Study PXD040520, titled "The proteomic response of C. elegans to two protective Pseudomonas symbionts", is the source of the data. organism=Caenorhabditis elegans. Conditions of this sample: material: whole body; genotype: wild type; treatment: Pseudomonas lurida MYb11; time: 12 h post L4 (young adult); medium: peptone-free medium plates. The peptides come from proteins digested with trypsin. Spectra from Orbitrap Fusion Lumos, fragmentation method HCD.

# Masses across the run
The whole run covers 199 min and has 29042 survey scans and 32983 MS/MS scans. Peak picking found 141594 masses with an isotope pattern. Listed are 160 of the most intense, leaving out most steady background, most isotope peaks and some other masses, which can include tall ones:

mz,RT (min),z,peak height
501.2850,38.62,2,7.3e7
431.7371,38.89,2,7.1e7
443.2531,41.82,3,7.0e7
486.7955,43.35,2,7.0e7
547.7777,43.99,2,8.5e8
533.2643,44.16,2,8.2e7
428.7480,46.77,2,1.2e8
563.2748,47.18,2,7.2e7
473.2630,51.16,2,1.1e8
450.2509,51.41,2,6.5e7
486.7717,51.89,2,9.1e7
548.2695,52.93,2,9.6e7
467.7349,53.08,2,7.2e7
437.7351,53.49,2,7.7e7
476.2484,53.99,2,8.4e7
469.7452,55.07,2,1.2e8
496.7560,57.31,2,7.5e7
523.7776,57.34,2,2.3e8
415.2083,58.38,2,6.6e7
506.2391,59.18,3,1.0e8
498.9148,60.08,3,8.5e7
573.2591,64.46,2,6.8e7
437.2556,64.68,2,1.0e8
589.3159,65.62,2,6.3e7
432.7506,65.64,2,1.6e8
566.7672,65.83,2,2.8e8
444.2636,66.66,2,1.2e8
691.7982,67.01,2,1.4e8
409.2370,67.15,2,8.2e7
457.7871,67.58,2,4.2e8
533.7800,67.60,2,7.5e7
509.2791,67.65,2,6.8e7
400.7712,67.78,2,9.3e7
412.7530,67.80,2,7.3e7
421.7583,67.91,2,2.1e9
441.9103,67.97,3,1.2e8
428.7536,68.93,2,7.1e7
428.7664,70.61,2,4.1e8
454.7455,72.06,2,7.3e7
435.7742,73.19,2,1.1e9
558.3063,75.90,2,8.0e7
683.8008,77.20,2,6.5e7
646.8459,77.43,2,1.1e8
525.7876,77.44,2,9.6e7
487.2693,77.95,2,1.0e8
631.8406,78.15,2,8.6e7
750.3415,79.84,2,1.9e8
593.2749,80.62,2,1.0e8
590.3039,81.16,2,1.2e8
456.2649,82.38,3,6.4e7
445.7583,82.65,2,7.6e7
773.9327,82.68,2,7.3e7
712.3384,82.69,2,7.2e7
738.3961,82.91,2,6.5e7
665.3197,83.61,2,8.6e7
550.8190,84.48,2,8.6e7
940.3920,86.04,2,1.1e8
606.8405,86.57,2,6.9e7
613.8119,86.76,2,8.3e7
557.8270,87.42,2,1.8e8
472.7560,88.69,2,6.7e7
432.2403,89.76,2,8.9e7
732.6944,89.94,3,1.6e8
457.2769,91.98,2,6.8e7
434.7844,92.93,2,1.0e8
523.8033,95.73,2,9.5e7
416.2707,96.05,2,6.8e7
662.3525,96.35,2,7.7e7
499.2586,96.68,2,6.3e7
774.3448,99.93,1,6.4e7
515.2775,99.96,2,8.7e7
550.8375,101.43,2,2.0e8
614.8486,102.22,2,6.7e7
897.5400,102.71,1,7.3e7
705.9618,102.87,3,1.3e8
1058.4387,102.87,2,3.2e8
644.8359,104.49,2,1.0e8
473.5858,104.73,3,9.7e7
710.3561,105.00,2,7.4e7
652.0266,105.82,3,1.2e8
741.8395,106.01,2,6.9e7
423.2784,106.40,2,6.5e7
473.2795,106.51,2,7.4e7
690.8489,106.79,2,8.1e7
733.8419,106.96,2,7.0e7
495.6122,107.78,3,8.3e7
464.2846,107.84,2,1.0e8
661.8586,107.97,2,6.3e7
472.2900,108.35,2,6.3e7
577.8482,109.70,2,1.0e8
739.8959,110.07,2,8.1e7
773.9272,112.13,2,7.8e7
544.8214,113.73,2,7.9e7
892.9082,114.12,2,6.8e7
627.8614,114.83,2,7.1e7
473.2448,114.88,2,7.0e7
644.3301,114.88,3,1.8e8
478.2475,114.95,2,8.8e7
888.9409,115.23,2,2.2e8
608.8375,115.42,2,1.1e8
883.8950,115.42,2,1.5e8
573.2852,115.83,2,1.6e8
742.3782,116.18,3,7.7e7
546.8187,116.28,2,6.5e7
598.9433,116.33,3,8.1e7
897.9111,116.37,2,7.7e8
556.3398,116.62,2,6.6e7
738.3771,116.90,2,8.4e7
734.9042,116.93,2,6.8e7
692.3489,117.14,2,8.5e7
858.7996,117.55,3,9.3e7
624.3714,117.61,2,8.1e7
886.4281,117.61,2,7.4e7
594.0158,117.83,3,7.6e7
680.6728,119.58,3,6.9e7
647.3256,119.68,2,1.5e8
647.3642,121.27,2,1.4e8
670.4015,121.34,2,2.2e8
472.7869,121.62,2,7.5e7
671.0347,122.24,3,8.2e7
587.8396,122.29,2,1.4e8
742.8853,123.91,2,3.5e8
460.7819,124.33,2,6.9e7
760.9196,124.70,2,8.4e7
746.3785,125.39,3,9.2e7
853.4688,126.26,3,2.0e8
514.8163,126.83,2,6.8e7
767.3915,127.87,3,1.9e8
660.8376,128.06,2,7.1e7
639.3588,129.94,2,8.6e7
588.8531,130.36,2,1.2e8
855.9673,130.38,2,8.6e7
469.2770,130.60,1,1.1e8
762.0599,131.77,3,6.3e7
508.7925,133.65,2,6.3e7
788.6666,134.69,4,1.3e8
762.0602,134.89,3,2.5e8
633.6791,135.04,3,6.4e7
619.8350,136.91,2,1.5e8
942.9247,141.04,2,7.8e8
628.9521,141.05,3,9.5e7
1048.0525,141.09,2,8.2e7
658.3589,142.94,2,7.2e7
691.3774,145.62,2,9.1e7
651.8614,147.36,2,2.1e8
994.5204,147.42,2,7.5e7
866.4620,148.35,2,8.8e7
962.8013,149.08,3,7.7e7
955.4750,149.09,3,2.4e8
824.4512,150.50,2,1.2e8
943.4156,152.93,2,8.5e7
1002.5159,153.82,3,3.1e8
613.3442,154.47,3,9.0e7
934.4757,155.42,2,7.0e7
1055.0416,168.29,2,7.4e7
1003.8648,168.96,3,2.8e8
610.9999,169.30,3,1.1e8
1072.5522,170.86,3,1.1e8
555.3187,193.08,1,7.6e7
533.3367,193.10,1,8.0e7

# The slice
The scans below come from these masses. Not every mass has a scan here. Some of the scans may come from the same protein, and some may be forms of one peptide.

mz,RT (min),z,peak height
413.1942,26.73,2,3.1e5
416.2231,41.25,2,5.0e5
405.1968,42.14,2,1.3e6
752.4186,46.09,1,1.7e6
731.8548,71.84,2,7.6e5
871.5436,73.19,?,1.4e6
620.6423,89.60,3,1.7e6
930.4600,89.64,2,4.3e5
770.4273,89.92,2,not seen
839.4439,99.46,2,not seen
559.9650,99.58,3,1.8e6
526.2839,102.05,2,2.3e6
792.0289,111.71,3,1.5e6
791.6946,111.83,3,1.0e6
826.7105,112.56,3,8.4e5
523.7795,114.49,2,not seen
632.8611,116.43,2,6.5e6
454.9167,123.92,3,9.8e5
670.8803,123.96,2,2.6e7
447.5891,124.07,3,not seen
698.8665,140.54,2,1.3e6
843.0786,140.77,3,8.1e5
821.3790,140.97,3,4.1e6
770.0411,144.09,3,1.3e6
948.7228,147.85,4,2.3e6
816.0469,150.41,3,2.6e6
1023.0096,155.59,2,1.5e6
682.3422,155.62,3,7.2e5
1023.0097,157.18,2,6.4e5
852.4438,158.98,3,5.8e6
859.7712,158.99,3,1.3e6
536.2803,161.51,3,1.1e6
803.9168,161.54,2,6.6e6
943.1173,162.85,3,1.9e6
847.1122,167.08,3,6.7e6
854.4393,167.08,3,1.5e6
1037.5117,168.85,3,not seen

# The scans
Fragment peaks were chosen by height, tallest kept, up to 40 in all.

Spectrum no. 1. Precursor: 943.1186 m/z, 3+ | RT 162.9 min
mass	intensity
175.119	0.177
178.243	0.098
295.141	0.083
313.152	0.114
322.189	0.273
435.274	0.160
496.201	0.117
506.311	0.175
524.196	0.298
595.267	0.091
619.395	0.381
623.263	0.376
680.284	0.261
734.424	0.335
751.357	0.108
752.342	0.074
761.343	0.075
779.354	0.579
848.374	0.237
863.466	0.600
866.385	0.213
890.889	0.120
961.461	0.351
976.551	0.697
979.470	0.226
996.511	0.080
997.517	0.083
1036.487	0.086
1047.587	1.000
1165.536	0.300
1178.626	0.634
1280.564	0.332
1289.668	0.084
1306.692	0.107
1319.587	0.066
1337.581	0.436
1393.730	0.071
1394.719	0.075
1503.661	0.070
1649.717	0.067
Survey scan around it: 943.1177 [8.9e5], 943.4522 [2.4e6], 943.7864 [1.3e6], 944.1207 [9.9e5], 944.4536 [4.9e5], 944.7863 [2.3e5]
Peptide: C[Pyro-carbamidomethyl]VGSHVGVSIGEDGPSQMALEDLAIFR (favoured, 70%); alternatively another sequence or form (outside chance, 30%)
From: transketolase (tkt-1, O17759), if the peptide is right
Fragment annotation: y1 +R at 175.119 | y2 +F at 322.189 | y3 +I at 435.274 | y4 +A at 506.311 | y5 +L at 619.395 | y6 +D at 734.424 | y7 +E at 863.466 | y8 +L at 976.551 | y9 +A at 1047.587 | y10 +M at 1178.626 | y11 +Q at 1306.692 | y12 +S at 1393.730 | b5 at 524.196 | b6 +V at 623.263 | b7 +G at 680.284 | b8 +V at 779.354 | b9 +S at 866.385 | b10 +I at 979.470 | b11 +G at 1036.487 | b12 +E at 1165.536 | b13 +D at 1280.564 | b14 +G at 1337.581 | b16(2+) +PS at 761.343 | b17 +Q at 1649.717 | b18(2+) +M at 890.889 | y11-NH3 at 1289.668 | b9-H2O at 848.374 | b10-H2O at 961.461 | b16-H2O at 1503.661 | a5 at 496.201 | a6 at 595.267 | a8 at 751.357 | internal PSQ-H2O at 295.141 | internal PSQ at 313.152

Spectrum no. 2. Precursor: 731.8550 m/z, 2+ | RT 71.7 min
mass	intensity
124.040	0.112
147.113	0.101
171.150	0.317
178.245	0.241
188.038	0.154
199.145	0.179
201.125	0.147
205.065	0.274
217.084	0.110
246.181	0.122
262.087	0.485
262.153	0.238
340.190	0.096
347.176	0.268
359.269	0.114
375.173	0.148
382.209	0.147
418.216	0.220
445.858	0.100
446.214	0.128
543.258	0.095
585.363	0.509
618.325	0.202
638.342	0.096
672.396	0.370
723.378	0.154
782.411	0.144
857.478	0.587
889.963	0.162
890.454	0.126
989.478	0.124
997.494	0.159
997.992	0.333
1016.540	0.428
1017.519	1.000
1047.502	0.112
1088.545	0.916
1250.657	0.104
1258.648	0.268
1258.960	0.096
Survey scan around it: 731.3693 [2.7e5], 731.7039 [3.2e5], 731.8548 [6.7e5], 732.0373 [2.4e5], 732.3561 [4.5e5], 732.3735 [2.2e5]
Peptide: GM[Oxidation]GLAC[Carbamidomethyl]GQSPEIVK (secure, 99%)
From: Dihydropyrimidine dehydrogenase [NADP(+)] (dpyd-1, Q18164)
Fragment annotation: y1 +K at 147.113 | y2 +V at 246.181 | y3 +I at 359.269 | y5 +PE at 585.363 | y6 +S at 672.396 | y8 +GQ at 857.478 | y10 +AC[Carbamidomethyl] at 1088.545 | y12 +GL at 1258.648 | b2 +GM[Oxidation] at 205.065 | b3 +G at 262.087 | b4 +L at 375.173 | b5 +A at 446.214 | b5-CH4SO at 382.209 | a4 at 347.176 | a5 at 418.216 | internal PEI at 340.190

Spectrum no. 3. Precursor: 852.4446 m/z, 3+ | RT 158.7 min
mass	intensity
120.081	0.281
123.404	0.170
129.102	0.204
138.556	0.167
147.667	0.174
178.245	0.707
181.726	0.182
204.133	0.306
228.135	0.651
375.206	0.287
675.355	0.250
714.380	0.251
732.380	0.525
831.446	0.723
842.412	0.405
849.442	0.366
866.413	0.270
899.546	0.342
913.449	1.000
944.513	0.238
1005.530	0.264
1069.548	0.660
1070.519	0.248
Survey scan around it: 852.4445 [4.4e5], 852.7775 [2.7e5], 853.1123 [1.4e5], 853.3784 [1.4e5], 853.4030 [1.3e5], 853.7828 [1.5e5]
Peptide: LNFIDVATGSLGQGLGVATGM[Oxidation]AYVGK (uncertain, 60%); alternatively another sequence or form (uncertain, 40%)
From: transketolase (tkt-1, O17759), if the peptide is right
Fragment annotation: y2 +GK at 204.133 | y8 at 842.412 | y9 +A at 913.449 | y11 +GV at 1069.548 | b2 +LN at 228.135 | b3 +F at 375.206 | y1-H2O at 129.102 | y14-H2O(2+) at 675.355 | F immonium at 120.081

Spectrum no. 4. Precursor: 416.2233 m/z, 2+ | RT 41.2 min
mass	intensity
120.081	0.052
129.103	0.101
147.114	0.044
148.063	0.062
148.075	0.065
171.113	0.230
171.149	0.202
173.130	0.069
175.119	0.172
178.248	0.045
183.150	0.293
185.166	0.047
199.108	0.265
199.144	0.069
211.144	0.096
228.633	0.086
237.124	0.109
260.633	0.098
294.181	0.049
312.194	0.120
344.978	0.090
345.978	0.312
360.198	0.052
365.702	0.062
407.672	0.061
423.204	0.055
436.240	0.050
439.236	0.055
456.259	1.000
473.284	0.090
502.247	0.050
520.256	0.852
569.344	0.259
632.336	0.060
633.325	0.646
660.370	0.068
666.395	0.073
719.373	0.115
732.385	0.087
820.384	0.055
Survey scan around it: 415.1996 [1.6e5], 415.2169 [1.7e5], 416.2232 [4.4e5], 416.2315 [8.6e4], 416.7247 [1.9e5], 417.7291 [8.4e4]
Peptide: TPLPTM[Oxidation]R (secure, 98%)
From: Dihydropyrimidine dehydrogenase [NADP(+)] (dpyd-1, Q18164)
Fragment annotation: y1 +R at 175.119 | y3 +TM[Oxidation] at 423.204 | y4 +P at 520.256 | y4(2+) at 260.633 | y6(2+) +PL at 365.702 | b2 +TP at 199.108 | b3 +L at 312.194 | y4-CH4SO at 456.259 | y4-H2O at 502.247 | y4-CH4SO(2+) at 228.633 | y5-CH4SO at 569.344 | y6-CH4SO at 666.395 | b3-H2O at 294.181 | a2 at 171.113

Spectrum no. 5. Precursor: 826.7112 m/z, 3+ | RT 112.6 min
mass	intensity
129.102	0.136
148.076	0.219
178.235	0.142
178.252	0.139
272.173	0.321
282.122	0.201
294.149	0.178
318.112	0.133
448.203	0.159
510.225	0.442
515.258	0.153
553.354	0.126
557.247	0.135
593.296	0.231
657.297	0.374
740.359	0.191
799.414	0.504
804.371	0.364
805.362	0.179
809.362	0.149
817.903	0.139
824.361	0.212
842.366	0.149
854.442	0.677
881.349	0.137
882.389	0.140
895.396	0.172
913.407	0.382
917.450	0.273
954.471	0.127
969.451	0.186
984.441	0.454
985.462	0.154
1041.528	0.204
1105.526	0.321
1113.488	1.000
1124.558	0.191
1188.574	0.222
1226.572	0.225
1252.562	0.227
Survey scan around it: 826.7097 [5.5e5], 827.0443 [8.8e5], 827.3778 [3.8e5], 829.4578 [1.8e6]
Peptide: SGHPTSSTSAAEIM[Oxidation]STLFFSEM[Oxidation]K (secure, 99%)
From: transketolase (tkt-1, O17759)
Fragment annotation: y2 +M[Oxidation]K at 294.149 | y4 +SE at 510.225 | y5 +F at 657.297 | y6 +F at 804.371 | y7 +L at 917.450 | y9 +ST at 1105.526 | y10 +M[Oxidation] at 1252.562 | b3 +SGH at 282.122 | b9 at 842.366 | b10 +A at 913.407 | b11 +A at 984.441 | b12 +E at 1113.488 | b12(2+) at 557.247 | b13 +I at 1226.572 | y1-H2O at 129.102 | y5-CH4SO at 593.296 | y9-CH4SO at 1041.528 | y10-CH4SO at 1188.574 | b9-H2O at 824.361 | b10-H2O at 895.396 | b10-H2O(2+) at 448.203

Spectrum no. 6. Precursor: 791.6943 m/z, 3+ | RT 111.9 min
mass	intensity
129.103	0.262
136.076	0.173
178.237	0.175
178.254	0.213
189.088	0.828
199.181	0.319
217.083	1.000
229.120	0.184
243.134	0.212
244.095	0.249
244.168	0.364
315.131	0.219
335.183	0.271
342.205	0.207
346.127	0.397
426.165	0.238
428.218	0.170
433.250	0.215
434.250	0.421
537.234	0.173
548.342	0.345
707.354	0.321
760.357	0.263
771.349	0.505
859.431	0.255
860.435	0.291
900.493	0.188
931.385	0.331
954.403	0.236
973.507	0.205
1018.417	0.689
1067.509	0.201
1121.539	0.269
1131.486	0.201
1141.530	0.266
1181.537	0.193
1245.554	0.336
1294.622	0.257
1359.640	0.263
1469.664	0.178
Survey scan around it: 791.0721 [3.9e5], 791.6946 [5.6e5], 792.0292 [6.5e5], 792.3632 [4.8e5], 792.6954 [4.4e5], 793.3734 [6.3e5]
Peptide: SEEAGADILELNLSC[Carbamidomethyl]PHGM[Oxidation]GEK (probable, 90%)
From: Dihydropyrimidine dehydrogenase [NADP(+)] (dpyd-1, Q18164)
Fragment annotation: y5 at 537.234 | y7 +PH at 771.349 | y8 +C[Carbamidomethyl] at 931.385 | y9 +S at 1018.417 | y10 +L at 1131.486 | y11 +N at 1245.554 | b2 +SE at 217.083 | b3 +E at 346.127 | y1-H2O at 129.103 | y7-CH4SO at 707.354 | y11-CH4SO at 1181.537 | y12-CH4SO at 1294.622 | y13-H2O at 1469.664 | a2 at 189.088 | internal GAD at 244.095 | internal AGAD at 315.131 | internal DIL at 342.205

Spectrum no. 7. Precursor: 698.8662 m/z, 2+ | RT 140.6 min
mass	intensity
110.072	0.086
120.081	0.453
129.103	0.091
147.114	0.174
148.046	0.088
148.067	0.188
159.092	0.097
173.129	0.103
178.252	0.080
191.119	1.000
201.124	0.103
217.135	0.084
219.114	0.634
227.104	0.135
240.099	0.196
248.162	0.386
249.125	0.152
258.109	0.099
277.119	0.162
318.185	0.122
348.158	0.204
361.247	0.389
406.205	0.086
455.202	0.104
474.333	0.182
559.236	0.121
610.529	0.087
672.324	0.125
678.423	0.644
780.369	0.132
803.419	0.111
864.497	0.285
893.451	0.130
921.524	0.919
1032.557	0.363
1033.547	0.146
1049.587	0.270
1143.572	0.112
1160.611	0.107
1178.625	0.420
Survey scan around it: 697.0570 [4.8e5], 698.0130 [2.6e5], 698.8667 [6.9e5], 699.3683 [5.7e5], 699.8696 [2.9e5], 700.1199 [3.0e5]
Peptide: AFEQGWGFILTK (secure, 99%)
From: Dihydropyrimidine dehydrogenase [NADP(+)] (dpyd-1, Q18164)
Fragment annotation: y1 +K at 147.114 | y2 +T at 248.162 | y3 +L at 361.247 | y4 +I at 474.333 | y6 +GF at 678.423 | y7 +W at 864.497 | y8 +G at 921.524 | y9 +Q at 1049.587 | y10 +E at 1178.625 | b2 +AF at 219.114 | b3 +E at 348.158 | y1-H2O at 129.103 | y9-NH3 at 1032.557 | y10-H2O at 1160.611 | a2 at 191.119 | internal EQ-H2O at 240.099 | internal FE-CO at 249.125 | internal EQ at 258.109 | internal FE at 277.119 | internal GFI at 318.185 | F immonium at 120.081 | W immonium at 159.092

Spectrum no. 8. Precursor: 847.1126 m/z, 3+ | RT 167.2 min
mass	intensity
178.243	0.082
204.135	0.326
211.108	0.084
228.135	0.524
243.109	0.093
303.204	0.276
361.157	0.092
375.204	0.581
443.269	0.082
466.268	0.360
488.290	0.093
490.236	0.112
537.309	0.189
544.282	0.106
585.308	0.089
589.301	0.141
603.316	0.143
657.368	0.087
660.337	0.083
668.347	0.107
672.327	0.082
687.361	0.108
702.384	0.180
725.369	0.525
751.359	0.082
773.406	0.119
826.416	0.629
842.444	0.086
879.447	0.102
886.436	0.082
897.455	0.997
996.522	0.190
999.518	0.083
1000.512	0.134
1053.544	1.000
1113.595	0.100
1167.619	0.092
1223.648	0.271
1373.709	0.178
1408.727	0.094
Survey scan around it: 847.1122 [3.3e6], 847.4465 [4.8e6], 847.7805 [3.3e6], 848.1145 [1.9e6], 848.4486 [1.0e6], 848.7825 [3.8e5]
Peptide: LNFIDVATGSLGQGLGVATGMAYVGK (secure, 99%)
From: transketolase (tkt-1, O17759)
Fragment annotation: y2 +GK at 204.135 | y3 +V at 303.204 | y4 +Y at 466.268 | y5 +A at 537.309 | y6 +M at 668.347 | y7 +G at 725.369 | y8 +T at 826.416 | y9 +A at 897.455 | y10 +V at 996.522 | y11 +G at 1053.544 | y13 +GL at 1223.648 | y15 +GQ at 1408.727 | b2 +LN at 228.135 | b3 +F at 375.204 | b4 +I at 488.290 | b5 +D at 603.316 | b6 +V at 702.384 | b14 at 1373.709 | y9-H2O at 879.447 | b2-NH3 at 211.108 | b5-H2O at 585.308 | b10-H2O at 1000.512 | b11-H2O at 1113.595 | internal GQG at 243.109 | internal ATGM at 361.157 | internal NFID at 490.236

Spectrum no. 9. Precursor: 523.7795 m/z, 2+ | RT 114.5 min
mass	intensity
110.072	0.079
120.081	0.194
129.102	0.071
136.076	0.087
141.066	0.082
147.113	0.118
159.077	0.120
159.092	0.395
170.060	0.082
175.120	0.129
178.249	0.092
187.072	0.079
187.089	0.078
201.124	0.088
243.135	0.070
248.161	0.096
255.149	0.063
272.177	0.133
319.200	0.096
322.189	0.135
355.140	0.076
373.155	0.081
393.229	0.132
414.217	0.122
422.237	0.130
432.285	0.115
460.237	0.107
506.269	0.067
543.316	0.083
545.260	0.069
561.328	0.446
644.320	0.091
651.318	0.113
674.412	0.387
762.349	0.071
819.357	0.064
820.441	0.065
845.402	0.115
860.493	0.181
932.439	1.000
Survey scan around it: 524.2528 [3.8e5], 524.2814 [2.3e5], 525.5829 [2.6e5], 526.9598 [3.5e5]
Peptide: ADWIELATK (secure, 99%)
From: Dihydropyrimidine dehydrogenase [NADP(+)] (dpyd-1, Q18164)
Fragment annotation: y1 +K at 147.113 | y2 +T at 248.161 | y3 +A at 319.200 | y4 +L at 432.285 | y5 +E at 561.328 | y6 +I at 674.412 | y7 +W at 860.493 | b2 +AD at 187.072 | b3 +W at 373.155 | y1-H2O at 129.102 | y5-H2O at 543.316 | y7-NH3(2+) at 422.237 | b3-H2O at 355.140 | a2 at 159.077 | internal IE at 243.135 | W immonium at 159.092
Probably co-isolated: IYHMVFEEEFAR/3 at m/z 524.25, with y1 at 175.120 | y3 at 393.229 | b3 at 414.217 | b4 at 545.260 | y5 at 651.318

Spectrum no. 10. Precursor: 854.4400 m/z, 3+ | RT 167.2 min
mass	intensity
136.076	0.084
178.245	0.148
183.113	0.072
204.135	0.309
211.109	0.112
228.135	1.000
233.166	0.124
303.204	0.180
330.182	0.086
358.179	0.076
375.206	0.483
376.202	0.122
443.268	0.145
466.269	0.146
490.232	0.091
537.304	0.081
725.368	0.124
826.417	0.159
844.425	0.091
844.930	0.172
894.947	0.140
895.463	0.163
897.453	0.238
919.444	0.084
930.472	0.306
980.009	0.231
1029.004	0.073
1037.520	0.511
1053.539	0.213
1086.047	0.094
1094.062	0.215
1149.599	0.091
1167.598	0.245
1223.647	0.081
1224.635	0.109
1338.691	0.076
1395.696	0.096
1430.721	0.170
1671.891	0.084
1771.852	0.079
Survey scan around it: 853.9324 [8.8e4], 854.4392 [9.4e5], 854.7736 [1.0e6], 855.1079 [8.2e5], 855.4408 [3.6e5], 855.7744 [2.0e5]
Peptide: unidentified

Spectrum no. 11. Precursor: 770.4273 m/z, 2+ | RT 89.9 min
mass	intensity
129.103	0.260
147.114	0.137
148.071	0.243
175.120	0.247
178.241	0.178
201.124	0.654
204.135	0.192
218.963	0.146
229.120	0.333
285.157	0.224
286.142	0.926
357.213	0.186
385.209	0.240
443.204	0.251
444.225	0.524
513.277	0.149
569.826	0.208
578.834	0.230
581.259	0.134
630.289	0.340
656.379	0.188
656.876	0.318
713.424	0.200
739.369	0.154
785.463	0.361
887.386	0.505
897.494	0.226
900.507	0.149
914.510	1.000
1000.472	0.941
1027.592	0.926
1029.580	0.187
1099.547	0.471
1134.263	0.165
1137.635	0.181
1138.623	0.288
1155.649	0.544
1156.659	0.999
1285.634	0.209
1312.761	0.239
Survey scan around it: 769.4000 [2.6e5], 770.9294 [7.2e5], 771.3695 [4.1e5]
Peptide: DIGVQIETNRPLGK (secure, 99%)
From: Dihydropyrimidine dehydrogenase [NADP(+)] (dpyd-1, Q18164)
Fragment annotation: y1 +K at 147.114 | y2 +G at 204.135 | y7 at 785.463 | y8 +E at 914.510 | y9 +I at 1027.592 | y10 +Q at 1155.649 | y12(2+) +GV at 656.379 | b2 +DI at 229.120 | b3 +G at 286.142 | b4 +V at 385.209 | b5 +Q at 513.277 | y1-H2O at 129.103 | y8-NH3 at 897.494 | y10-H2O at 1137.635 | y10-NH3 at 1138.623 | y10-NH3(2+) at 569.826 | a2 at 201.124 | a4 at 357.213 | internal GVQ at 285.157
Probably co-isolated: AGQWVIQEGEPGDR/2 at m/z 771.37, with y1 at 175.120 | b4 at 443.204 | y4 at 444.225 | y6 at 630.289 | y8 at 887.386 | y9 at 1000.472 | y10 at 1099.547

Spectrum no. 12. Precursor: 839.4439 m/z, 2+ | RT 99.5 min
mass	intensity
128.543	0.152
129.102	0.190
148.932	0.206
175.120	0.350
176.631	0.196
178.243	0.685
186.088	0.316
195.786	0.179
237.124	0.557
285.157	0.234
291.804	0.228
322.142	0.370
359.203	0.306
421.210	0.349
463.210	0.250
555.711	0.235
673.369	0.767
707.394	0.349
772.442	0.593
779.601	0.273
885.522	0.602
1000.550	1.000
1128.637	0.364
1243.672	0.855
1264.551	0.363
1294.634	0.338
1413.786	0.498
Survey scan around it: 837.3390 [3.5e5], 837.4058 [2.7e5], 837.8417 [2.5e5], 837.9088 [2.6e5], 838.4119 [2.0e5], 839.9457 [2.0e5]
Peptide: TYGLDKDLVTNVSPR (secure, 99%)
From: Dihydropyrimidine dehydrogenase [NADP(+)] (dpyd-1, Q18164)
Fragment annotation: y1 +R at 175.120 | y3 +SP at 359.203 | y6 +TNV at 673.369 | y7 +V at 772.442 | y8 +L at 885.522 | y9 +D at 1000.550 | y10 +K at 1128.637 | y11 +D at 1243.672 | y13 +GL at 1413.786 | y13(2+) at 707.394 | b3 +TYG at 322.142 | a2 at 237.124

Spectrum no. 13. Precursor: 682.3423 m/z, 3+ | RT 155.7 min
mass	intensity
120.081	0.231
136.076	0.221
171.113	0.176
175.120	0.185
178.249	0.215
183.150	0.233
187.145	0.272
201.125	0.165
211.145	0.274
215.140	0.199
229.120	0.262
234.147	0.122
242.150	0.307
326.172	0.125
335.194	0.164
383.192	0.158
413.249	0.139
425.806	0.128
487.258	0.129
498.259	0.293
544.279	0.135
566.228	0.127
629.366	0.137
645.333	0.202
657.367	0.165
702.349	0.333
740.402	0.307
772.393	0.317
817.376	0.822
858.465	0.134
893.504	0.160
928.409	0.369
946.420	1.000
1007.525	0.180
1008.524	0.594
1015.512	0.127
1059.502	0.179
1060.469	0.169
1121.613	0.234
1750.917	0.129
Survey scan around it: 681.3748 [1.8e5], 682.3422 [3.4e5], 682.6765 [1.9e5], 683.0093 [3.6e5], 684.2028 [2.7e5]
Peptide: IDPLFEGLTIEN[Deamidated]GFYTSK (secure, 99%)
From: Dihydropyrimidine dehydrogenase [NADP(+)] (dpyd-1, Q18164)
Fragment annotation: y2 +SK at 234.147 | y3 +T at 335.194 | y4 +Y at 498.259 | y5 +F at 645.333 | y6 +G at 702.349 | y7 +N[Deamidated] at 817.376 | y8 +E at 946.420 | y9 +I at 1059.502 | b2 +ID at 229.120 | b3 +P at 326.172 | b7 at 772.393 | y8-H2O at 928.409 | a2 at 201.125 | internal GL at 171.113 | internal PL-CO at 183.150 | internal LT-CO at 187.145 | internal PL at 211.145 | internal LT at 215.140 | internal PLFE at 487.258 | internal PLFEG at 544.279 | internal PLFEGL at 657.367 | F immonium at 120.081 | Y immonium at 136.076

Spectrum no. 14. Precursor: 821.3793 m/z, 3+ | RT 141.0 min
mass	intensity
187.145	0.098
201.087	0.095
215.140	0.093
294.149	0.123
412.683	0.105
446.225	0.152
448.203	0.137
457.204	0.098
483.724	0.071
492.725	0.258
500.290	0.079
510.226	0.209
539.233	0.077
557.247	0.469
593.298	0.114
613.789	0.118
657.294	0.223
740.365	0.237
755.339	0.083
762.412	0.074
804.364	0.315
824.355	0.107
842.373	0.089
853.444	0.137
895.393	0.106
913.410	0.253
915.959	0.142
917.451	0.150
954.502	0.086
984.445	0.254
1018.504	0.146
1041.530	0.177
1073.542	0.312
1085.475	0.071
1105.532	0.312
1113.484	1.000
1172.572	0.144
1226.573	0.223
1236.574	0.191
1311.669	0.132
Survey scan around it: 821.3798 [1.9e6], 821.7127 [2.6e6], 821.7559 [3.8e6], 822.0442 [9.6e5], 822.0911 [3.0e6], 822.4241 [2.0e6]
Compared with scan 5, this peptide measures about 16.00 Da lighter. The peaks in common include that scan's b12(2+), b13, y2, y4, y5, y6, y7 and y9. Shifted by that mass: that scan's y10 to 1236.574.
Peptide: SGHPTSSTSAAEIMSTLFFSEM[Oxidation]K (secure, 99%)
From: transketolase (tkt-1, O17759)
Fragment annotation: y2 +M[Oxidation]K at 294.149 | y4 +SE at 510.226 | y5 +F at 657.294 | y6 +F at 804.364 | y7 +L at 917.451 | y8 +T at 1018.504 | y9 +S at 1105.532 | y10 +M at 1236.574 | b8 at 755.339 | b9 +S at 842.373 | b10 +A at 913.410 | b10(2+) at 457.204 | b11 +A at 984.445 | b11(2+) at 492.725 | b12 +E at 1113.484 | b12(2+) at 557.247 | b13 +I at 1226.573 | b13(2+) at 613.789 | y4-CH4SO at 446.225 | y5-CH4SO at 593.298 | y6-CH4SO at 740.365 | y8-CH4SO at 954.502 | y9-CH4SO at 1041.530 | y10-CH4SO at 1172.572 | b9-H2O at 824.355 | b9-H2O(2+) at 412.683 | b10-H2O at 895.393 | b10-H2O(2+) at 448.203 | b11-H2O(2+) at 483.724 | internal TL-CO at 187.145 | internal AE at 201.087 | internal TL at 215.140

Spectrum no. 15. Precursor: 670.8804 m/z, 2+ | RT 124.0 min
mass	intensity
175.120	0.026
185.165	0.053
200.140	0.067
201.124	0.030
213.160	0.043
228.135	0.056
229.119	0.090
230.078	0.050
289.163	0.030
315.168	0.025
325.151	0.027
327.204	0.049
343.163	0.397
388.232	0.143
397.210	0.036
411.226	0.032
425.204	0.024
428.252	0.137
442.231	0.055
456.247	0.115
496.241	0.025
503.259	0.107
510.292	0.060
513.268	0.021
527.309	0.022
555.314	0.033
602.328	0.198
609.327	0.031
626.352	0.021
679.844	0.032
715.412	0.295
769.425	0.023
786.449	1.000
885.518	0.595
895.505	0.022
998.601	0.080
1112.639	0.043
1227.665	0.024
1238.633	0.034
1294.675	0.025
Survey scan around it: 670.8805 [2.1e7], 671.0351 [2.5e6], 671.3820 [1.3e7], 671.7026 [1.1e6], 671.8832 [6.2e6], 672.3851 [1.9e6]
Peptide: LDNLVAIVDVNR (secure, 99%)
From: transketolase (tkt-1, O17759)
Fragment annotation: y1 +R at 175.120 | y2 +N at 289.163 | y3 +V at 388.232 | y4 +D at 503.259 | y5 +V at 602.328 | y6 +I at 715.412 | y7 +A at 786.449 | y8 +V at 885.518 | y9 +L at 998.601 | y10 +N at 1112.639 | y11 +D at 1227.665 | b2 +LD at 229.119 | b3 +N at 343.163 | b4 +L at 456.247 | b5 +V at 555.314 | b6 +A at 626.352 | y7-NH3 at 769.425 | b3-H2O at 325.151 | b6-NH3 at 609.327 | a2 at 201.124 | a3 at 315.168 | a4 at 428.252 | internal LV-CO at 185.165 | internal NL-CO at 200.140 | internal LV at 213.160 | internal NL at 228.135 | internal DN at 230.078 | internal NLV at 327.204 | internal DNLV at 442.231

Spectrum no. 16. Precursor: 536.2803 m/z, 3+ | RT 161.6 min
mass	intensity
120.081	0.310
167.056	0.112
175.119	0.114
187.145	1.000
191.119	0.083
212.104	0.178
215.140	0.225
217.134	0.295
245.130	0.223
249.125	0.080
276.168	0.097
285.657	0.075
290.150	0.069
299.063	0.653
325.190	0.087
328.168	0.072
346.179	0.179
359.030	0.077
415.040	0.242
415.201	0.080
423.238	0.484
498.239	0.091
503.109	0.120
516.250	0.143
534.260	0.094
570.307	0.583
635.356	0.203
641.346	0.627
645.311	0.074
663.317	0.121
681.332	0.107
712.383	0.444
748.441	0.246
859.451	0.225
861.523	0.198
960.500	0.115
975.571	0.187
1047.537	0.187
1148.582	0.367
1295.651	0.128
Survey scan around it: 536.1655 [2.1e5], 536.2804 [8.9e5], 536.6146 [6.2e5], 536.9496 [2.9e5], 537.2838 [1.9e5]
Peptide: TIPFTSTFAAFFTR (secure, 99%)
From: transketolase (tkt-1, O17759)
Fragment annotation: y1 +R at 175.119 | y2 +T at 276.168 | y3 +F at 423.238 | y4 +F at 570.307 | y4(2+) at 285.657 | y5 +A at 641.346 | y6 +A at 712.383 | y7 +F at 859.451 | y8 +T at 960.500 | y9 +S at 1047.537 | y10 +T at 1148.582 | y11 +F at 1295.651 | b2 +TI at 215.140 | a2 at 187.145 | internal PF-CO at 217.134 | internal PF at 245.130 | internal FT at 249.125 | internal FAA at 290.150 | internal PFT-H2O at 328.168 | internal PFT at 346.179 | internal PFTST at 534.260 | internal PFTSTF at 681.332 | F immonium at 120.081

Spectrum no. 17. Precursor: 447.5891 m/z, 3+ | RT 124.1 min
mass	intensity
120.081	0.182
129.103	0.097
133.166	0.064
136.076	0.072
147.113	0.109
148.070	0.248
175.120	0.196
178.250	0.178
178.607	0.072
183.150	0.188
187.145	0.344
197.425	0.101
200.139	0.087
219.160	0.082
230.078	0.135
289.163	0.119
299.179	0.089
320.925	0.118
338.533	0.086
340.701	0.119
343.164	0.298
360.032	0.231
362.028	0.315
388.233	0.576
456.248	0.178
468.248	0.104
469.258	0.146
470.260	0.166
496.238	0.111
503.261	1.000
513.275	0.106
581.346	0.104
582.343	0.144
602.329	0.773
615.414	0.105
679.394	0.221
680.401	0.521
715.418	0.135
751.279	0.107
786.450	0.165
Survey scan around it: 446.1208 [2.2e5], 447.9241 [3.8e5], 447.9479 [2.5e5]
The same neutral mass as scan 15, in a different charge state and at about the same time. The peaks in common include scan 15's b4, y1, y2, y3, y4, y5, y6 and y7.
Peptide: LDNLVAIVDVNR (secure, 99%)
From: transketolase (tkt-1, O17759)
Fragment annotation: y1 +R at 175.120 | y2 +N at 289.163 | y3 +V at 388.233 | y4 +D at 503.261 | y5 +V at 602.329 | y6 +I at 715.418 | y7 +A at 786.450 | b3 +LDN at 343.164 | b4 +L at 456.248 | internal DN at 230.078

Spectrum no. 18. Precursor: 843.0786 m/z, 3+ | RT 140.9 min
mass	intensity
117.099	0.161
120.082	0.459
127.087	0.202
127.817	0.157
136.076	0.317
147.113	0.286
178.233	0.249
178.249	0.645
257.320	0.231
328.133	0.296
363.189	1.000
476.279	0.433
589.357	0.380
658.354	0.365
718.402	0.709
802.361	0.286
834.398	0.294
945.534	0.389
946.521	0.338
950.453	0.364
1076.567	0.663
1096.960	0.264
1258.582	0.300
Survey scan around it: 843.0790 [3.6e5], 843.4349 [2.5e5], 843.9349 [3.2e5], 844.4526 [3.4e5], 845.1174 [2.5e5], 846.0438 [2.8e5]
Peptide: GSTSGPLYGPNQGSFMNIELISEK selected as M+1 (probable, 90%)
From: Dihydropyrimidine dehydrogenase [NADP(+)] (dpyd-1, Q18164)
Fragment annotation: y1 +K at 147.113 | y3 +SE at 363.189 | y4 +I at 476.279 | y5 +L at 589.357 | y6 +E at 718.402 | y8 +NI at 945.534 | y9 +M at 1076.567 | b9-H2O at 802.361 | F immonium at 120.082 | Y immonium at 136.076

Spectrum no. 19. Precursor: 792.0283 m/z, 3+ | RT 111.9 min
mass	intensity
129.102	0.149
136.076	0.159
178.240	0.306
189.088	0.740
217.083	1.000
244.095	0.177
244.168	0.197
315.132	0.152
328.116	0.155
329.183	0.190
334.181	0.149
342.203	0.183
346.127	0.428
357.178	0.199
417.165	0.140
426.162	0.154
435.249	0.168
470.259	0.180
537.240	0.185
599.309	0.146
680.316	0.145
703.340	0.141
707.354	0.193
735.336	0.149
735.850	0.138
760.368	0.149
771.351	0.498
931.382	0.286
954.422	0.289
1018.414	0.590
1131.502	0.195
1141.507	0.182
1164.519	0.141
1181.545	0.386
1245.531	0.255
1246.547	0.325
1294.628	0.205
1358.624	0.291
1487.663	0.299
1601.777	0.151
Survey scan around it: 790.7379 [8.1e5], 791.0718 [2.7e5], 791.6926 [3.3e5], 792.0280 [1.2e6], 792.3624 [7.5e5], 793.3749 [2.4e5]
Peptide: SEEAGADILELNLSC[Carbamidomethyl]PHGM[Oxidation]GEK selected as M+1 (secure, 98%)
From: Dihydropyrimidine dehydrogenase [NADP(+)] (dpyd-1, Q18164)
Fragment annotation: y5 at 537.240 | y7 +PH at 771.351 | y8 +C[Carbamidomethyl] at 931.382 | y9 +S at 1018.414 | y10 +L at 1131.502 | y12 +LN at 1358.624 | y13 +E at 1487.663 | b2 +SE at 217.083 | b3 +E at 346.127 | b4 +A at 417.165 | y1-H2O at 129.102 | y7-CH4SO at 707.354 | y9-CH4SO at 954.422 | y11-CH4SO at 1181.545 | y12-CH4SO at 1294.628 | y13-H2O(2+) at 735.336 | b3-H2O at 328.116 | a2 at 189.088 | internal GAD at 244.095 | internal AGAD at 315.132 | internal DIL at 342.203 | internal ELN at 357.178

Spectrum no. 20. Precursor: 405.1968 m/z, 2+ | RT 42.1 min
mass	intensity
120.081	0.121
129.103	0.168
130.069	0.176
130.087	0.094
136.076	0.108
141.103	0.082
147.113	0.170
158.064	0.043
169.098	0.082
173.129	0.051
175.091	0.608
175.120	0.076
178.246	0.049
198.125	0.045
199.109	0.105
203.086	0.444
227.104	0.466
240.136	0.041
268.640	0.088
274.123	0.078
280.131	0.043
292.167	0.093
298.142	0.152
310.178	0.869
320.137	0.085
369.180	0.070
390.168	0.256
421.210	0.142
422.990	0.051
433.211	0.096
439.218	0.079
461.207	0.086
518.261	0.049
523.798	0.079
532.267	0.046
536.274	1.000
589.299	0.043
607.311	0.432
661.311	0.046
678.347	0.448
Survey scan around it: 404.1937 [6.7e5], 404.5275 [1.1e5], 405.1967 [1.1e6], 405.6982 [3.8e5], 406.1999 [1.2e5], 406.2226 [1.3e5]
Peptide: MAAPEYK (secure, 99%)
From: transketolase (tkt-1, O17759)
Fragment annotation: y1 +K at 147.113 | y2 +Y at 310.178 | y3 +E at 439.218 | y4 +P at 536.274 | y4(2+) at 268.640 | y5 +A at 607.311 | y6 +A at 678.347 | b2 +MA at 203.086 | b3 +A at 274.123 | y1-H2O at 129.103 | y1-NH3 at 130.087 | y2-H2O at 292.167 | y3-H2O at 421.210 | y4-H2O at 518.261 | y5-H2O at 589.299 | a2 at 175.091 | internal AP-CO at 141.103 | internal AP at 169.098 | internal PE-CO at 199.109 | internal PE at 227.104 | internal AAP at 240.136 | internal APE-H2O at 280.131 | internal APE at 298.142 | internal AAPE at 369.180 | internal PEY at 390.168 | internal APEY at 461.207 | Y immonium at 136.076

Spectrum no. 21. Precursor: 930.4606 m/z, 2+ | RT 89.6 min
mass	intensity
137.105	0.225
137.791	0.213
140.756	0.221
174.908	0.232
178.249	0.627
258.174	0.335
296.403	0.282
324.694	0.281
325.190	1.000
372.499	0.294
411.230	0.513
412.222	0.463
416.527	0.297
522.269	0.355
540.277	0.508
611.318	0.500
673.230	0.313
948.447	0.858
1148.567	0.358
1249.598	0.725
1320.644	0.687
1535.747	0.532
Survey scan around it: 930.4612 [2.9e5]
Peptide: [Delta:H(2)C(2)]-LGQSQATSLGHDVETYK (probable, 90%)
From: transketolase (tkt-1, O17759)
Fragment annotation: y3 +TYK at 411.230 | y8 at 948.447 | y10 +SL at 1148.567 | y11 +T at 1249.598 | y14 +SQA at 1535.747 | b3 +[Delta:H(2)C(2)]-LGQ at 325.190 | b4 +S at 412.222 | b5 +Q at 540.277 | b6 +A at 611.318 | b5-H2O at 522.269

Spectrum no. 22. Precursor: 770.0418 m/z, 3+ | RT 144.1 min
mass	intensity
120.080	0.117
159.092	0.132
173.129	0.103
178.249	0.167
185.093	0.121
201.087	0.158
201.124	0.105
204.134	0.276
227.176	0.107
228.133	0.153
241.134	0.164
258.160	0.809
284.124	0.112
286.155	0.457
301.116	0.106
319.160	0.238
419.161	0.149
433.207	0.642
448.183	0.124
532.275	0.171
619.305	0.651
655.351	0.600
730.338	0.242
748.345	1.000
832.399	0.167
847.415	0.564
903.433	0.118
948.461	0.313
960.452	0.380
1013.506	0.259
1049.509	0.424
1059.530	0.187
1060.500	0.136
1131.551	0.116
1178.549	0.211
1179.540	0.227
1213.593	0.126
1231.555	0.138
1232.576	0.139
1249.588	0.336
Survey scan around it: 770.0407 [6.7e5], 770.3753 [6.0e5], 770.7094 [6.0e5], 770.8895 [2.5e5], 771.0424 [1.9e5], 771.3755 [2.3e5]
Peptide: WVFAGGDVAGVAETTVESVNDGK (secure, 99%)
From: Dihydropyrimidine dehydrogenase [NADP(+)] (dpyd-1, Q18164)
Fragment annotation: y2 +GK at 204.134 | y3 +D at 319.160 | y4 +N at 433.207 | y5 +V at 532.275 | y6 +S at 619.305 | y7 +E at 748.345 | y8 +V at 847.415 | y9 +T at 948.461 | y10 +T at 1049.509 | y11 +E at 1178.549 | y12 +A at 1249.588 | b2 +WV at 286.155 | b8 at 832.399 | b9 +A at 903.433 | b10 +G at 960.452 | b11 +V at 1059.530 | y7-H2O at 730.338 | a2 at 258.160 | internal TV-CO at 173.129 | internal AE at 201.087 | internal TV at 201.124 | internal VAG at 228.133 | internal AGGD at 301.116 | F immonium at 120.080 | W immonium at 159.092

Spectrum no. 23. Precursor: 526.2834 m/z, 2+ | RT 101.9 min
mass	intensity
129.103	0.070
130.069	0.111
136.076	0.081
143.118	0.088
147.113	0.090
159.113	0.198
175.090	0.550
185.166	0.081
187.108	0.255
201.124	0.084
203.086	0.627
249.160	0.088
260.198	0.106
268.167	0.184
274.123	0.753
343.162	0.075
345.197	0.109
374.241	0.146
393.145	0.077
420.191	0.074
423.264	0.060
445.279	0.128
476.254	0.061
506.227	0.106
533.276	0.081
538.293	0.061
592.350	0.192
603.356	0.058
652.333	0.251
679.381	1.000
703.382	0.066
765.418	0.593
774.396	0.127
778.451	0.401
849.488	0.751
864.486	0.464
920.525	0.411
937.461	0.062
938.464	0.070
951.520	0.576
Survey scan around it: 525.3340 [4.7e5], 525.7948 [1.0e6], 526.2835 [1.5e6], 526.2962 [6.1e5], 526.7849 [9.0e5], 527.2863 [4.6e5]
Peptide: MAAVSFANLK (secure, 99%)
From: transketolase (tkt-1, O17759)
Fragment annotation: y1 +K at 147.113 | y2 +L at 260.198 | y3 +N at 374.241 | y4 +A at 445.279 | y5 +F at 592.350 | y6 +S at 679.381 | y7 +V at 778.451 | y8 +A at 849.488 | y9 +A at 920.525 | b2 +MA at 203.086 | b3 +A at 274.123 | y1-H2O at 129.103 | a2 at 175.090 | internal VS-CO at 159.113 | internal VS at 187.108 | internal SFAN at 420.191

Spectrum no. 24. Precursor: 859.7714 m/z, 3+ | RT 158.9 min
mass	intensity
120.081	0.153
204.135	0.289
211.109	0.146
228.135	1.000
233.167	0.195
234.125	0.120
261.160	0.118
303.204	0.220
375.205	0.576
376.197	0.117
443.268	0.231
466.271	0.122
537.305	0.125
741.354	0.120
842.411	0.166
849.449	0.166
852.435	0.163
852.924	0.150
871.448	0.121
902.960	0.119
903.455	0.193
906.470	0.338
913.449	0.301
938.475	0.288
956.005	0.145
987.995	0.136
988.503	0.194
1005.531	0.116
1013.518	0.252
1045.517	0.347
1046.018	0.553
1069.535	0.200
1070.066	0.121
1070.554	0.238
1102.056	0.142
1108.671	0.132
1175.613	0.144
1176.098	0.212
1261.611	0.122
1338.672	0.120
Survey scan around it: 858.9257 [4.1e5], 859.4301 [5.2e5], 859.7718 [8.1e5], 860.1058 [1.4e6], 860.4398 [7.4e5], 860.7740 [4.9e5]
Peptide: unknown

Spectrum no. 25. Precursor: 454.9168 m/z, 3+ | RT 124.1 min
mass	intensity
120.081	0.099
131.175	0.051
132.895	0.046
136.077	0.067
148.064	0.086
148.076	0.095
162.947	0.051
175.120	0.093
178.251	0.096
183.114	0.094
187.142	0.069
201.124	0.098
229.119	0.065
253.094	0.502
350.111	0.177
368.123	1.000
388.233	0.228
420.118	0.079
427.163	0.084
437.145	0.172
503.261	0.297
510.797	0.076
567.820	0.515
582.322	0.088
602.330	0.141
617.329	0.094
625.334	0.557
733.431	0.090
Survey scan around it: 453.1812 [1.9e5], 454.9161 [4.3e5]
Peptide: no peptide assigned

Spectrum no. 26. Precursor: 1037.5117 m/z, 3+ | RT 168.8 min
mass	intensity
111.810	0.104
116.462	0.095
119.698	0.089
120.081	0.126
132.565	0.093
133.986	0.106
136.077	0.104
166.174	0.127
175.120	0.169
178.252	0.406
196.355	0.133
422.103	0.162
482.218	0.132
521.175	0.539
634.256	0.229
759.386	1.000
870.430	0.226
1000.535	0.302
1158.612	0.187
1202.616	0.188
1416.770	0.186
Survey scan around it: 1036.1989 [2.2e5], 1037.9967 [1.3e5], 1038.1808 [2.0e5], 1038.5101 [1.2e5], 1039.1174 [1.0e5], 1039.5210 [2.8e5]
Peptide: C[Pyro-carbamidomethyl]DYVISAFGSTLKEDAVLSALQPC[Carbamidomethyl]QLNK (uncertain, 40%); alternatively another sequence or form (uncertain, 60%)
From: Dihydropyrimidine dehydrogenase [NADP(+)] (dpyd-1, Q18164), if the peptide is right
Fragment annotation: y6 at 759.386 | y8 +LQ at 1000.535 | y10 +SA at 1158.612 | b3 +C[Pyro-carbamidomethyl]DY at 422.103 | b4 +V at 521.175 | b5 +I at 634.256 | y7-NH3 at 870.430 | F immonium at 120.081 | Y immonium at 136.077

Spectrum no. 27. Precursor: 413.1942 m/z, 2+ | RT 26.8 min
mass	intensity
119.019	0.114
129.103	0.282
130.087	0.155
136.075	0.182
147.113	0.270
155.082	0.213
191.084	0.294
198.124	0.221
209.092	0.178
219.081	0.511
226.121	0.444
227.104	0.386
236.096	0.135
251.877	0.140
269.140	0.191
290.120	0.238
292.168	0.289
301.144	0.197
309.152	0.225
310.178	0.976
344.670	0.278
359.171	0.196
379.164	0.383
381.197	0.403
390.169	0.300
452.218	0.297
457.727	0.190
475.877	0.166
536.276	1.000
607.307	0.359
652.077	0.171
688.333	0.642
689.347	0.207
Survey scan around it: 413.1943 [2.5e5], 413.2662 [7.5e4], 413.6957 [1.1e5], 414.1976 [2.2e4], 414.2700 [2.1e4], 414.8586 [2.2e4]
Against scan 20, the neutral mass is about 15.99 Da heavier. Recurring here: scan 20's y1, y2, y4 and y5. Moved by the same mass: that scan's b2 to 219.081, b3 to 290.120.
Peptide: M[Oxidation]AAPEYK (probable, 95%)
From: transketolase (tkt-1, O17759)
Fragment annotation: y1 +K at 147.113 | y2 +Y at 310.178 | y4 +PE at 536.276 | y5 +A at 607.307 | b2 +M[Oxidation]A at 219.081 | b3 +A at 290.120 | y1-H2O at 129.103 | y1-NH3 at 130.087 | y2-H2O at 292.168 | b2-CH4SO at 155.082 | b3-CH4SO at 226.121 | b5-CH4SO at 452.218 | a2 at 191.084 | p-CH4SO(2+) at 381.197 | internal PEY at 390.169 | Y immonium at 136.075

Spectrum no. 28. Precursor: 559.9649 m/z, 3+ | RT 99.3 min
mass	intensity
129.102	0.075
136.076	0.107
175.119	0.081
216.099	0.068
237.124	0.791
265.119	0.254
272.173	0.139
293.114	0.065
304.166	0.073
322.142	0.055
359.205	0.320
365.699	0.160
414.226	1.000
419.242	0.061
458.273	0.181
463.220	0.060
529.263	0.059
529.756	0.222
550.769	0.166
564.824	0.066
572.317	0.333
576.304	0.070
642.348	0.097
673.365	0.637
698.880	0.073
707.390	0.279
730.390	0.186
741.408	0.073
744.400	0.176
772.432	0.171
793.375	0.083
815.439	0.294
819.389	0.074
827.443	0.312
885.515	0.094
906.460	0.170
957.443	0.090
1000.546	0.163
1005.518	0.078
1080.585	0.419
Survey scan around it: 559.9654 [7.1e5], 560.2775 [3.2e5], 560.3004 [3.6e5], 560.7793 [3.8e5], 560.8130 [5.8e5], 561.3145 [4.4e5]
Same neutral mass as scan 12, at another charge and at about the same time. Shared peaks include that scan's b3, y1, y3, y6, y7, y8, y9 and y13(2+).
Peptide: TYGLDKDLVTNVSPR (secure, 99%)
From: Dihydropyrimidine dehydrogenase [NADP(+)] (dpyd-1, Q18164)
Fragment annotation: y1 +R at 175.119 | y2 +P at 272.173 | y3 +S at 359.205 | y4 +V at 458.273 | y5 +N at 572.317 | y6 +T at 673.365 | y7 +V at 772.432 | y8 +L at 885.515 | y9 +D at 1000.546 | y10(2+) +K at 564.824 | y13(2+) +GLD at 707.390 | b2 +TY at 265.119 | b3 +G at 322.142 | b7 at 793.375 | b8 +L at 906.460 | y13-NH3(2+) at 698.880 | a2 at 237.124 | internal TN at 216.099 | Y immonium at 136.076

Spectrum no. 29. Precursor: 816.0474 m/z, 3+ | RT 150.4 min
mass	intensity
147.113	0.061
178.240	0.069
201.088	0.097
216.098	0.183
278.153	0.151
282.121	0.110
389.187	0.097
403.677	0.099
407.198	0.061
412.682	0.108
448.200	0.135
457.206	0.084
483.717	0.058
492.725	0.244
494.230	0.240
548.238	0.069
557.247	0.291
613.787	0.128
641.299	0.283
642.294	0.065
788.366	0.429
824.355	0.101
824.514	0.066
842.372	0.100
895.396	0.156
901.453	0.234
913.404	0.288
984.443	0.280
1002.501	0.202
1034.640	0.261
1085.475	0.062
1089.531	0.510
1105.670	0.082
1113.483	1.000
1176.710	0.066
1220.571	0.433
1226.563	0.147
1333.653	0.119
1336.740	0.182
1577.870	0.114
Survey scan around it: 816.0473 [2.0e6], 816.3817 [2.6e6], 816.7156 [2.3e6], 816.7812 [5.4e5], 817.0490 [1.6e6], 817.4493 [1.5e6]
Compared with scan 14, the neutral mass is about 16.00 Da lighter. Shared peaks include scan 14's b10, b10(2+), b11, b11(2+), b12, b12(2+), b13 and b13(2+). Shifted by that mass: scan 14's y2 to 278.153, y4 to 494.230, y5 to 641.299, y6 to 788.366, y7 to 901.453.
Peptide: SGHPTSSTSAAEIMSTLFFSEMK (secure, 99%)
From: transketolase (tkt-1, O17759)
Fragment annotation: y1 +K at 147.113 | y2 +M at 278.153 | y3 +E at 407.198 | y4 +S at 494.230 | y5 +F at 641.299 | y6 +F at 788.366 | y7 +L at 901.453 | y8 +T at 1002.501 | y9 +S at 1089.531 | y10 +M at 1220.571 | y11 +I at 1333.653 | b3 +SGH at 282.121 | b9 at 842.372 | b10 +A at 913.404 | b10(2+) at 457.206 | b11 +A at 984.443 | b11(2+) at 492.725 | b12 +E at 1113.483 | b12(2+) at 557.247 | b13 +I at 1226.563 | b13(2+) at 613.787 | y3-H2O at 389.187 | b9-H2O at 824.355 | b9-H2O(2+) at 412.682 | b10-H2O at 895.396 | b10-H2O(2+) at 448.200 | b11-H2O(2+) at 483.717 | b12-H2O(2+) at 548.238 | internal AE at 201.088
Probably co-isolated: SQVESGGLIGAIC[Carbamidomethyl]AAPIALLSHGVK/3 at m/z 816.78, with b2 at 216.098 | y10 at 1034.640 | y11 at 1105.670 | y12 at 1176.710 | y13 at 1336.740

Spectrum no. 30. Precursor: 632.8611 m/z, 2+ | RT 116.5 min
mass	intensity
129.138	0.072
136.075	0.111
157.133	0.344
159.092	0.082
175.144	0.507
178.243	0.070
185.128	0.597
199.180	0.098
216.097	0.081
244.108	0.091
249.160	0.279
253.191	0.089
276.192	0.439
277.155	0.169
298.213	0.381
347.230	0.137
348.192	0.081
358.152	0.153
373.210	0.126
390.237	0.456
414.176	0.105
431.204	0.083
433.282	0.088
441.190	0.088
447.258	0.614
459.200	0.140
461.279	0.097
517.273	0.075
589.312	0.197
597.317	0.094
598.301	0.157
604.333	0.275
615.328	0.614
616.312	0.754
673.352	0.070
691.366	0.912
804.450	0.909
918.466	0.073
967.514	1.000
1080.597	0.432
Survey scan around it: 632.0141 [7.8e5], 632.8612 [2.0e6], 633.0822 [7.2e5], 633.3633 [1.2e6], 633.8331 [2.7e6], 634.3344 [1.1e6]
Peptide: ALLYLSGAESLK (secure, 99%)
From: Dihydropyrimidine dehydrogenase [NADP(+)] (dpyd-1, Q18164)
Fragment annotation: y3 +SLK at 347.230 | y6 +GAE at 604.333 | y7 +S at 691.366 | y8 +L at 804.450 | y9 +Y at 967.514 | y10 +L at 1080.597 | b2 +AL at 185.128 | b3 +L at 298.213 | b4 +Y at 461.279 | y7-H2O at 673.352 | a2 at 157.133 | a4 at 433.282 | internal SGA at 216.097 | internal LY-CO at 249.160 | internal LY at 277.155 | Y immonium at 136.075

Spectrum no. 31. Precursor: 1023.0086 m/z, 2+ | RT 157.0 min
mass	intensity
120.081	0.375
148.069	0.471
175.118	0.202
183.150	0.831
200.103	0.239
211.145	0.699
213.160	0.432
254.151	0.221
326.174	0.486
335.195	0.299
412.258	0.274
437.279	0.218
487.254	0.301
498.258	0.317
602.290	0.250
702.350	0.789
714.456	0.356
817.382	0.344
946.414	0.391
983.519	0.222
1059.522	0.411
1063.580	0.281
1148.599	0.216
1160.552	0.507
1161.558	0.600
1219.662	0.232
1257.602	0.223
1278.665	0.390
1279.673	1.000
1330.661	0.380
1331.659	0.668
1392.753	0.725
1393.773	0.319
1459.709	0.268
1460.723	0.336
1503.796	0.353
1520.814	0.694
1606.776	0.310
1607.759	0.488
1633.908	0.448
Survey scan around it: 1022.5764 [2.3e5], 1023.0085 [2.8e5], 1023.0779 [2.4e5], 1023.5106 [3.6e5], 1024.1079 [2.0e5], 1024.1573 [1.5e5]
The same neutral mass as scan 13, at another charge. The peaks in common include that scan's b3, y3, y4, y6, y7, y8 and y9.
Peptide: IDPLFEGLTIEN[Deamidated]GFYTSK (secure, 98%)
From: Dihydropyrimidine dehydrogenase [NADP(+)] (dpyd-1, Q18164)
Fragment annotation: y3 +TSK at 335.195 | y4 +Y at 498.258 | y6 +GF at 702.350 | y7 +N[Deamidated] at 817.382 | y8 +E at 946.414 | y9 +I at 1059.522 | y10 +T at 1160.552 | y12 +GL at 1330.661 | y13 +E at 1459.709 | y14 +F at 1606.776 | b3 +IDP at 326.174 | F immonium at 120.081 | y10 M+1 at 1161.558 | y13 M+1 at 1460.723

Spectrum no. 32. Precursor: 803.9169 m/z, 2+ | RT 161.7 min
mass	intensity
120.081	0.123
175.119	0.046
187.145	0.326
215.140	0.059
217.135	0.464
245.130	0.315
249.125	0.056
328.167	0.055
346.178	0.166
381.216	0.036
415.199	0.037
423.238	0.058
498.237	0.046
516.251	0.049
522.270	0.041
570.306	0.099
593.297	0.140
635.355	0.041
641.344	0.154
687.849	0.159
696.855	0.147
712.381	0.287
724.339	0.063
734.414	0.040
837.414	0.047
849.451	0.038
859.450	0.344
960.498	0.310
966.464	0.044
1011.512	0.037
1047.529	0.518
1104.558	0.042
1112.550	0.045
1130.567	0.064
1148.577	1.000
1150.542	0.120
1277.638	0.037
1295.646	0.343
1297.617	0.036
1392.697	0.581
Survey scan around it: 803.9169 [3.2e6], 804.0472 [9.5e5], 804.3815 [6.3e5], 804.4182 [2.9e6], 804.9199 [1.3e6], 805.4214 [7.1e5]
The same neutral mass as scan 16, in a different charge state and at about the same time. Recurring here: scan 16's y4, y5, y6, y7, y8, y9, y10 and y11.
Peptide: TIPFTSTFAAFFTR (secure, 99%)
From: transketolase (tkt-1, O17759)
Fragment annotation: y1 +R at 175.119 | y3 +FT at 423.238 | y4 +F at 570.306 | y5 +A at 641.344 | y6 +A at 712.381 | y7 +F at 859.450 | y8 +T at 960.498 | y9 +S at 1047.529 | y10 +T at 1148.577 | y11 +F at 1295.646 | y12 +P at 1392.697 | y12(2+) at 696.855 | b2 +TI at 215.140 | y10-H2O at 1130.567 | y11-H2O at 1277.638 | y12-H2O(2+) at 687.849 | a2 at 187.145 | internal PF-CO at 217.135 | internal PF at 245.130 | internal FT at 249.125 | internal PFT-H2O at 328.167 | internal PFT at 346.178 | F immonium at 120.081

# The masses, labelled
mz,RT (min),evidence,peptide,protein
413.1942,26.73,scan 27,M[Oxidation]AAPEYK,tkt-1
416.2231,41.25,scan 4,TPLPTM[Oxidation]R,dpyd-1
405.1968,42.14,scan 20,MAAPEYK,tkt-1
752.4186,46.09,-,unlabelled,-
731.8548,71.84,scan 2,GM[Oxidation]GLAC[Carbamidomethyl]GQSPEIVK,dpyd-1
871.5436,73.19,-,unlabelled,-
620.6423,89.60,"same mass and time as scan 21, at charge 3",[Delta:H(2)C(2)]-LGQSQATSLGHDVETYK,tkt-1
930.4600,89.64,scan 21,[Delta:H(2)C(2)]-LGQSQATSLGHDVETYK,tkt-1
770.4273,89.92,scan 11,DIGVQIETNRPLGK,dpyd-1
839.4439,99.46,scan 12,TYGLDKDLVTNVSPR,dpyd-1
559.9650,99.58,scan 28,TYGLDKDLVTNVSPR,dpyd-1
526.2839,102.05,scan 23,MAAVSFANLK,tkt-1
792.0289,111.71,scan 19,SEEAGADILELNLSC[Carbamidomethyl]PHGM[Oxidation]GEK selected as M+1,dpyd-1
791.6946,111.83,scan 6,SEEAGADILELNLSC[Carbamidomethyl]PHGM[Oxidation]GEK,dpyd-1
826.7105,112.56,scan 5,SGHPTSSTSAAEIM[Oxidation]STLFFSEM[Oxidation]K,tkt-1
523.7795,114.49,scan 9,ADWIELATK,dpyd-1
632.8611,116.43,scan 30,ALLYLSGAESLK,dpyd-1
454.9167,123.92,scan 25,unlabelled,-
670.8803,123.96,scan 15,LDNLVAIVDVNR,tkt-1
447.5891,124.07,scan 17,LDNLVAIVDVNR,tkt-1
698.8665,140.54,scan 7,AFEQGWGFILTK,dpyd-1
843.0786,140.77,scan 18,GSTSGPLYGPNQGSFMNIELISEK selected as M+1,dpyd-1
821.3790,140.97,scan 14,SGHPTSSTSAAEIMSTLFFSEM[Oxidation]K,tkt-1
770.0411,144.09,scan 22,WVFAGGDVAGVAETTVESVNDGK,dpyd-1
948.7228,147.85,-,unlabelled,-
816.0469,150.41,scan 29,SGHPTSSTSAAEIMSTLFFSEMK,tkt-1
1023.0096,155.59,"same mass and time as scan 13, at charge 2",IDPLFEGLTIEN[Deamidated]GFYTSK,dpyd-1
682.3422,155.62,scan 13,IDPLFEGLTIEN[Deamidated]GFYTSK,dpyd-1
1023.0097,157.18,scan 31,IDPLFEGLTIEN[Deamidated]GFYTSK,dpyd-1
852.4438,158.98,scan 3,LNFIDVATGSLGQGLGVATGM[Oxidation]AYVGK (uncertain),"tkt-1, if the peptide is right"
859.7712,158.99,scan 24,unlabelled,-
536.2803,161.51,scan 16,TIPFTSTFAAFFTR,tkt-1
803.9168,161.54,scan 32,TIPFTSTFAAFFTR,tkt-1
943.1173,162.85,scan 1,C[Pyro-carbamidomethyl]VGSHVGVSIGEDGPSQMALEDLAIFR (uncertain),"tkt-1, if the peptide is right"
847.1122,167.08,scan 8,LNFIDVATGSLGQGLGVATGMAYVGK,tkt-1
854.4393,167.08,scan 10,unlabelled,-
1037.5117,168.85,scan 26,C[Pyro-carbamidomethyl]DYVISAFGSTLKEDAVLSALQPC[Carbamidomethyl]QLNK (only a guess),"dpyd-1, if the peptide is right"

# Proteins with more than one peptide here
- Scans 2, 4, 6, 7, 9, 11, 12, 13, 18, 19, 22, 28, 30 and 31: 11 peptides of Dihydropyrimidine dehydrogenase [NADP(+)] (dpyd-1, Q18164). These scans cover residues 263-276, 303-320, 340-346, 489-511, 577-603, 607-630, 662-706 and 850-861 of its 1059 residues. Scan 26 may belong here too.
- Scans 5, 8, 14, 15, 16, 17, 20, 21, 23, 27, 29 and 32: 7 peptides of transketolase (tkt-1, O17759). These scans cover residues 31-53, 111-136, 171-199, 302-308, 380-393 and 400-409 of its 618 residues. Scans 1 and 3 may belong here too.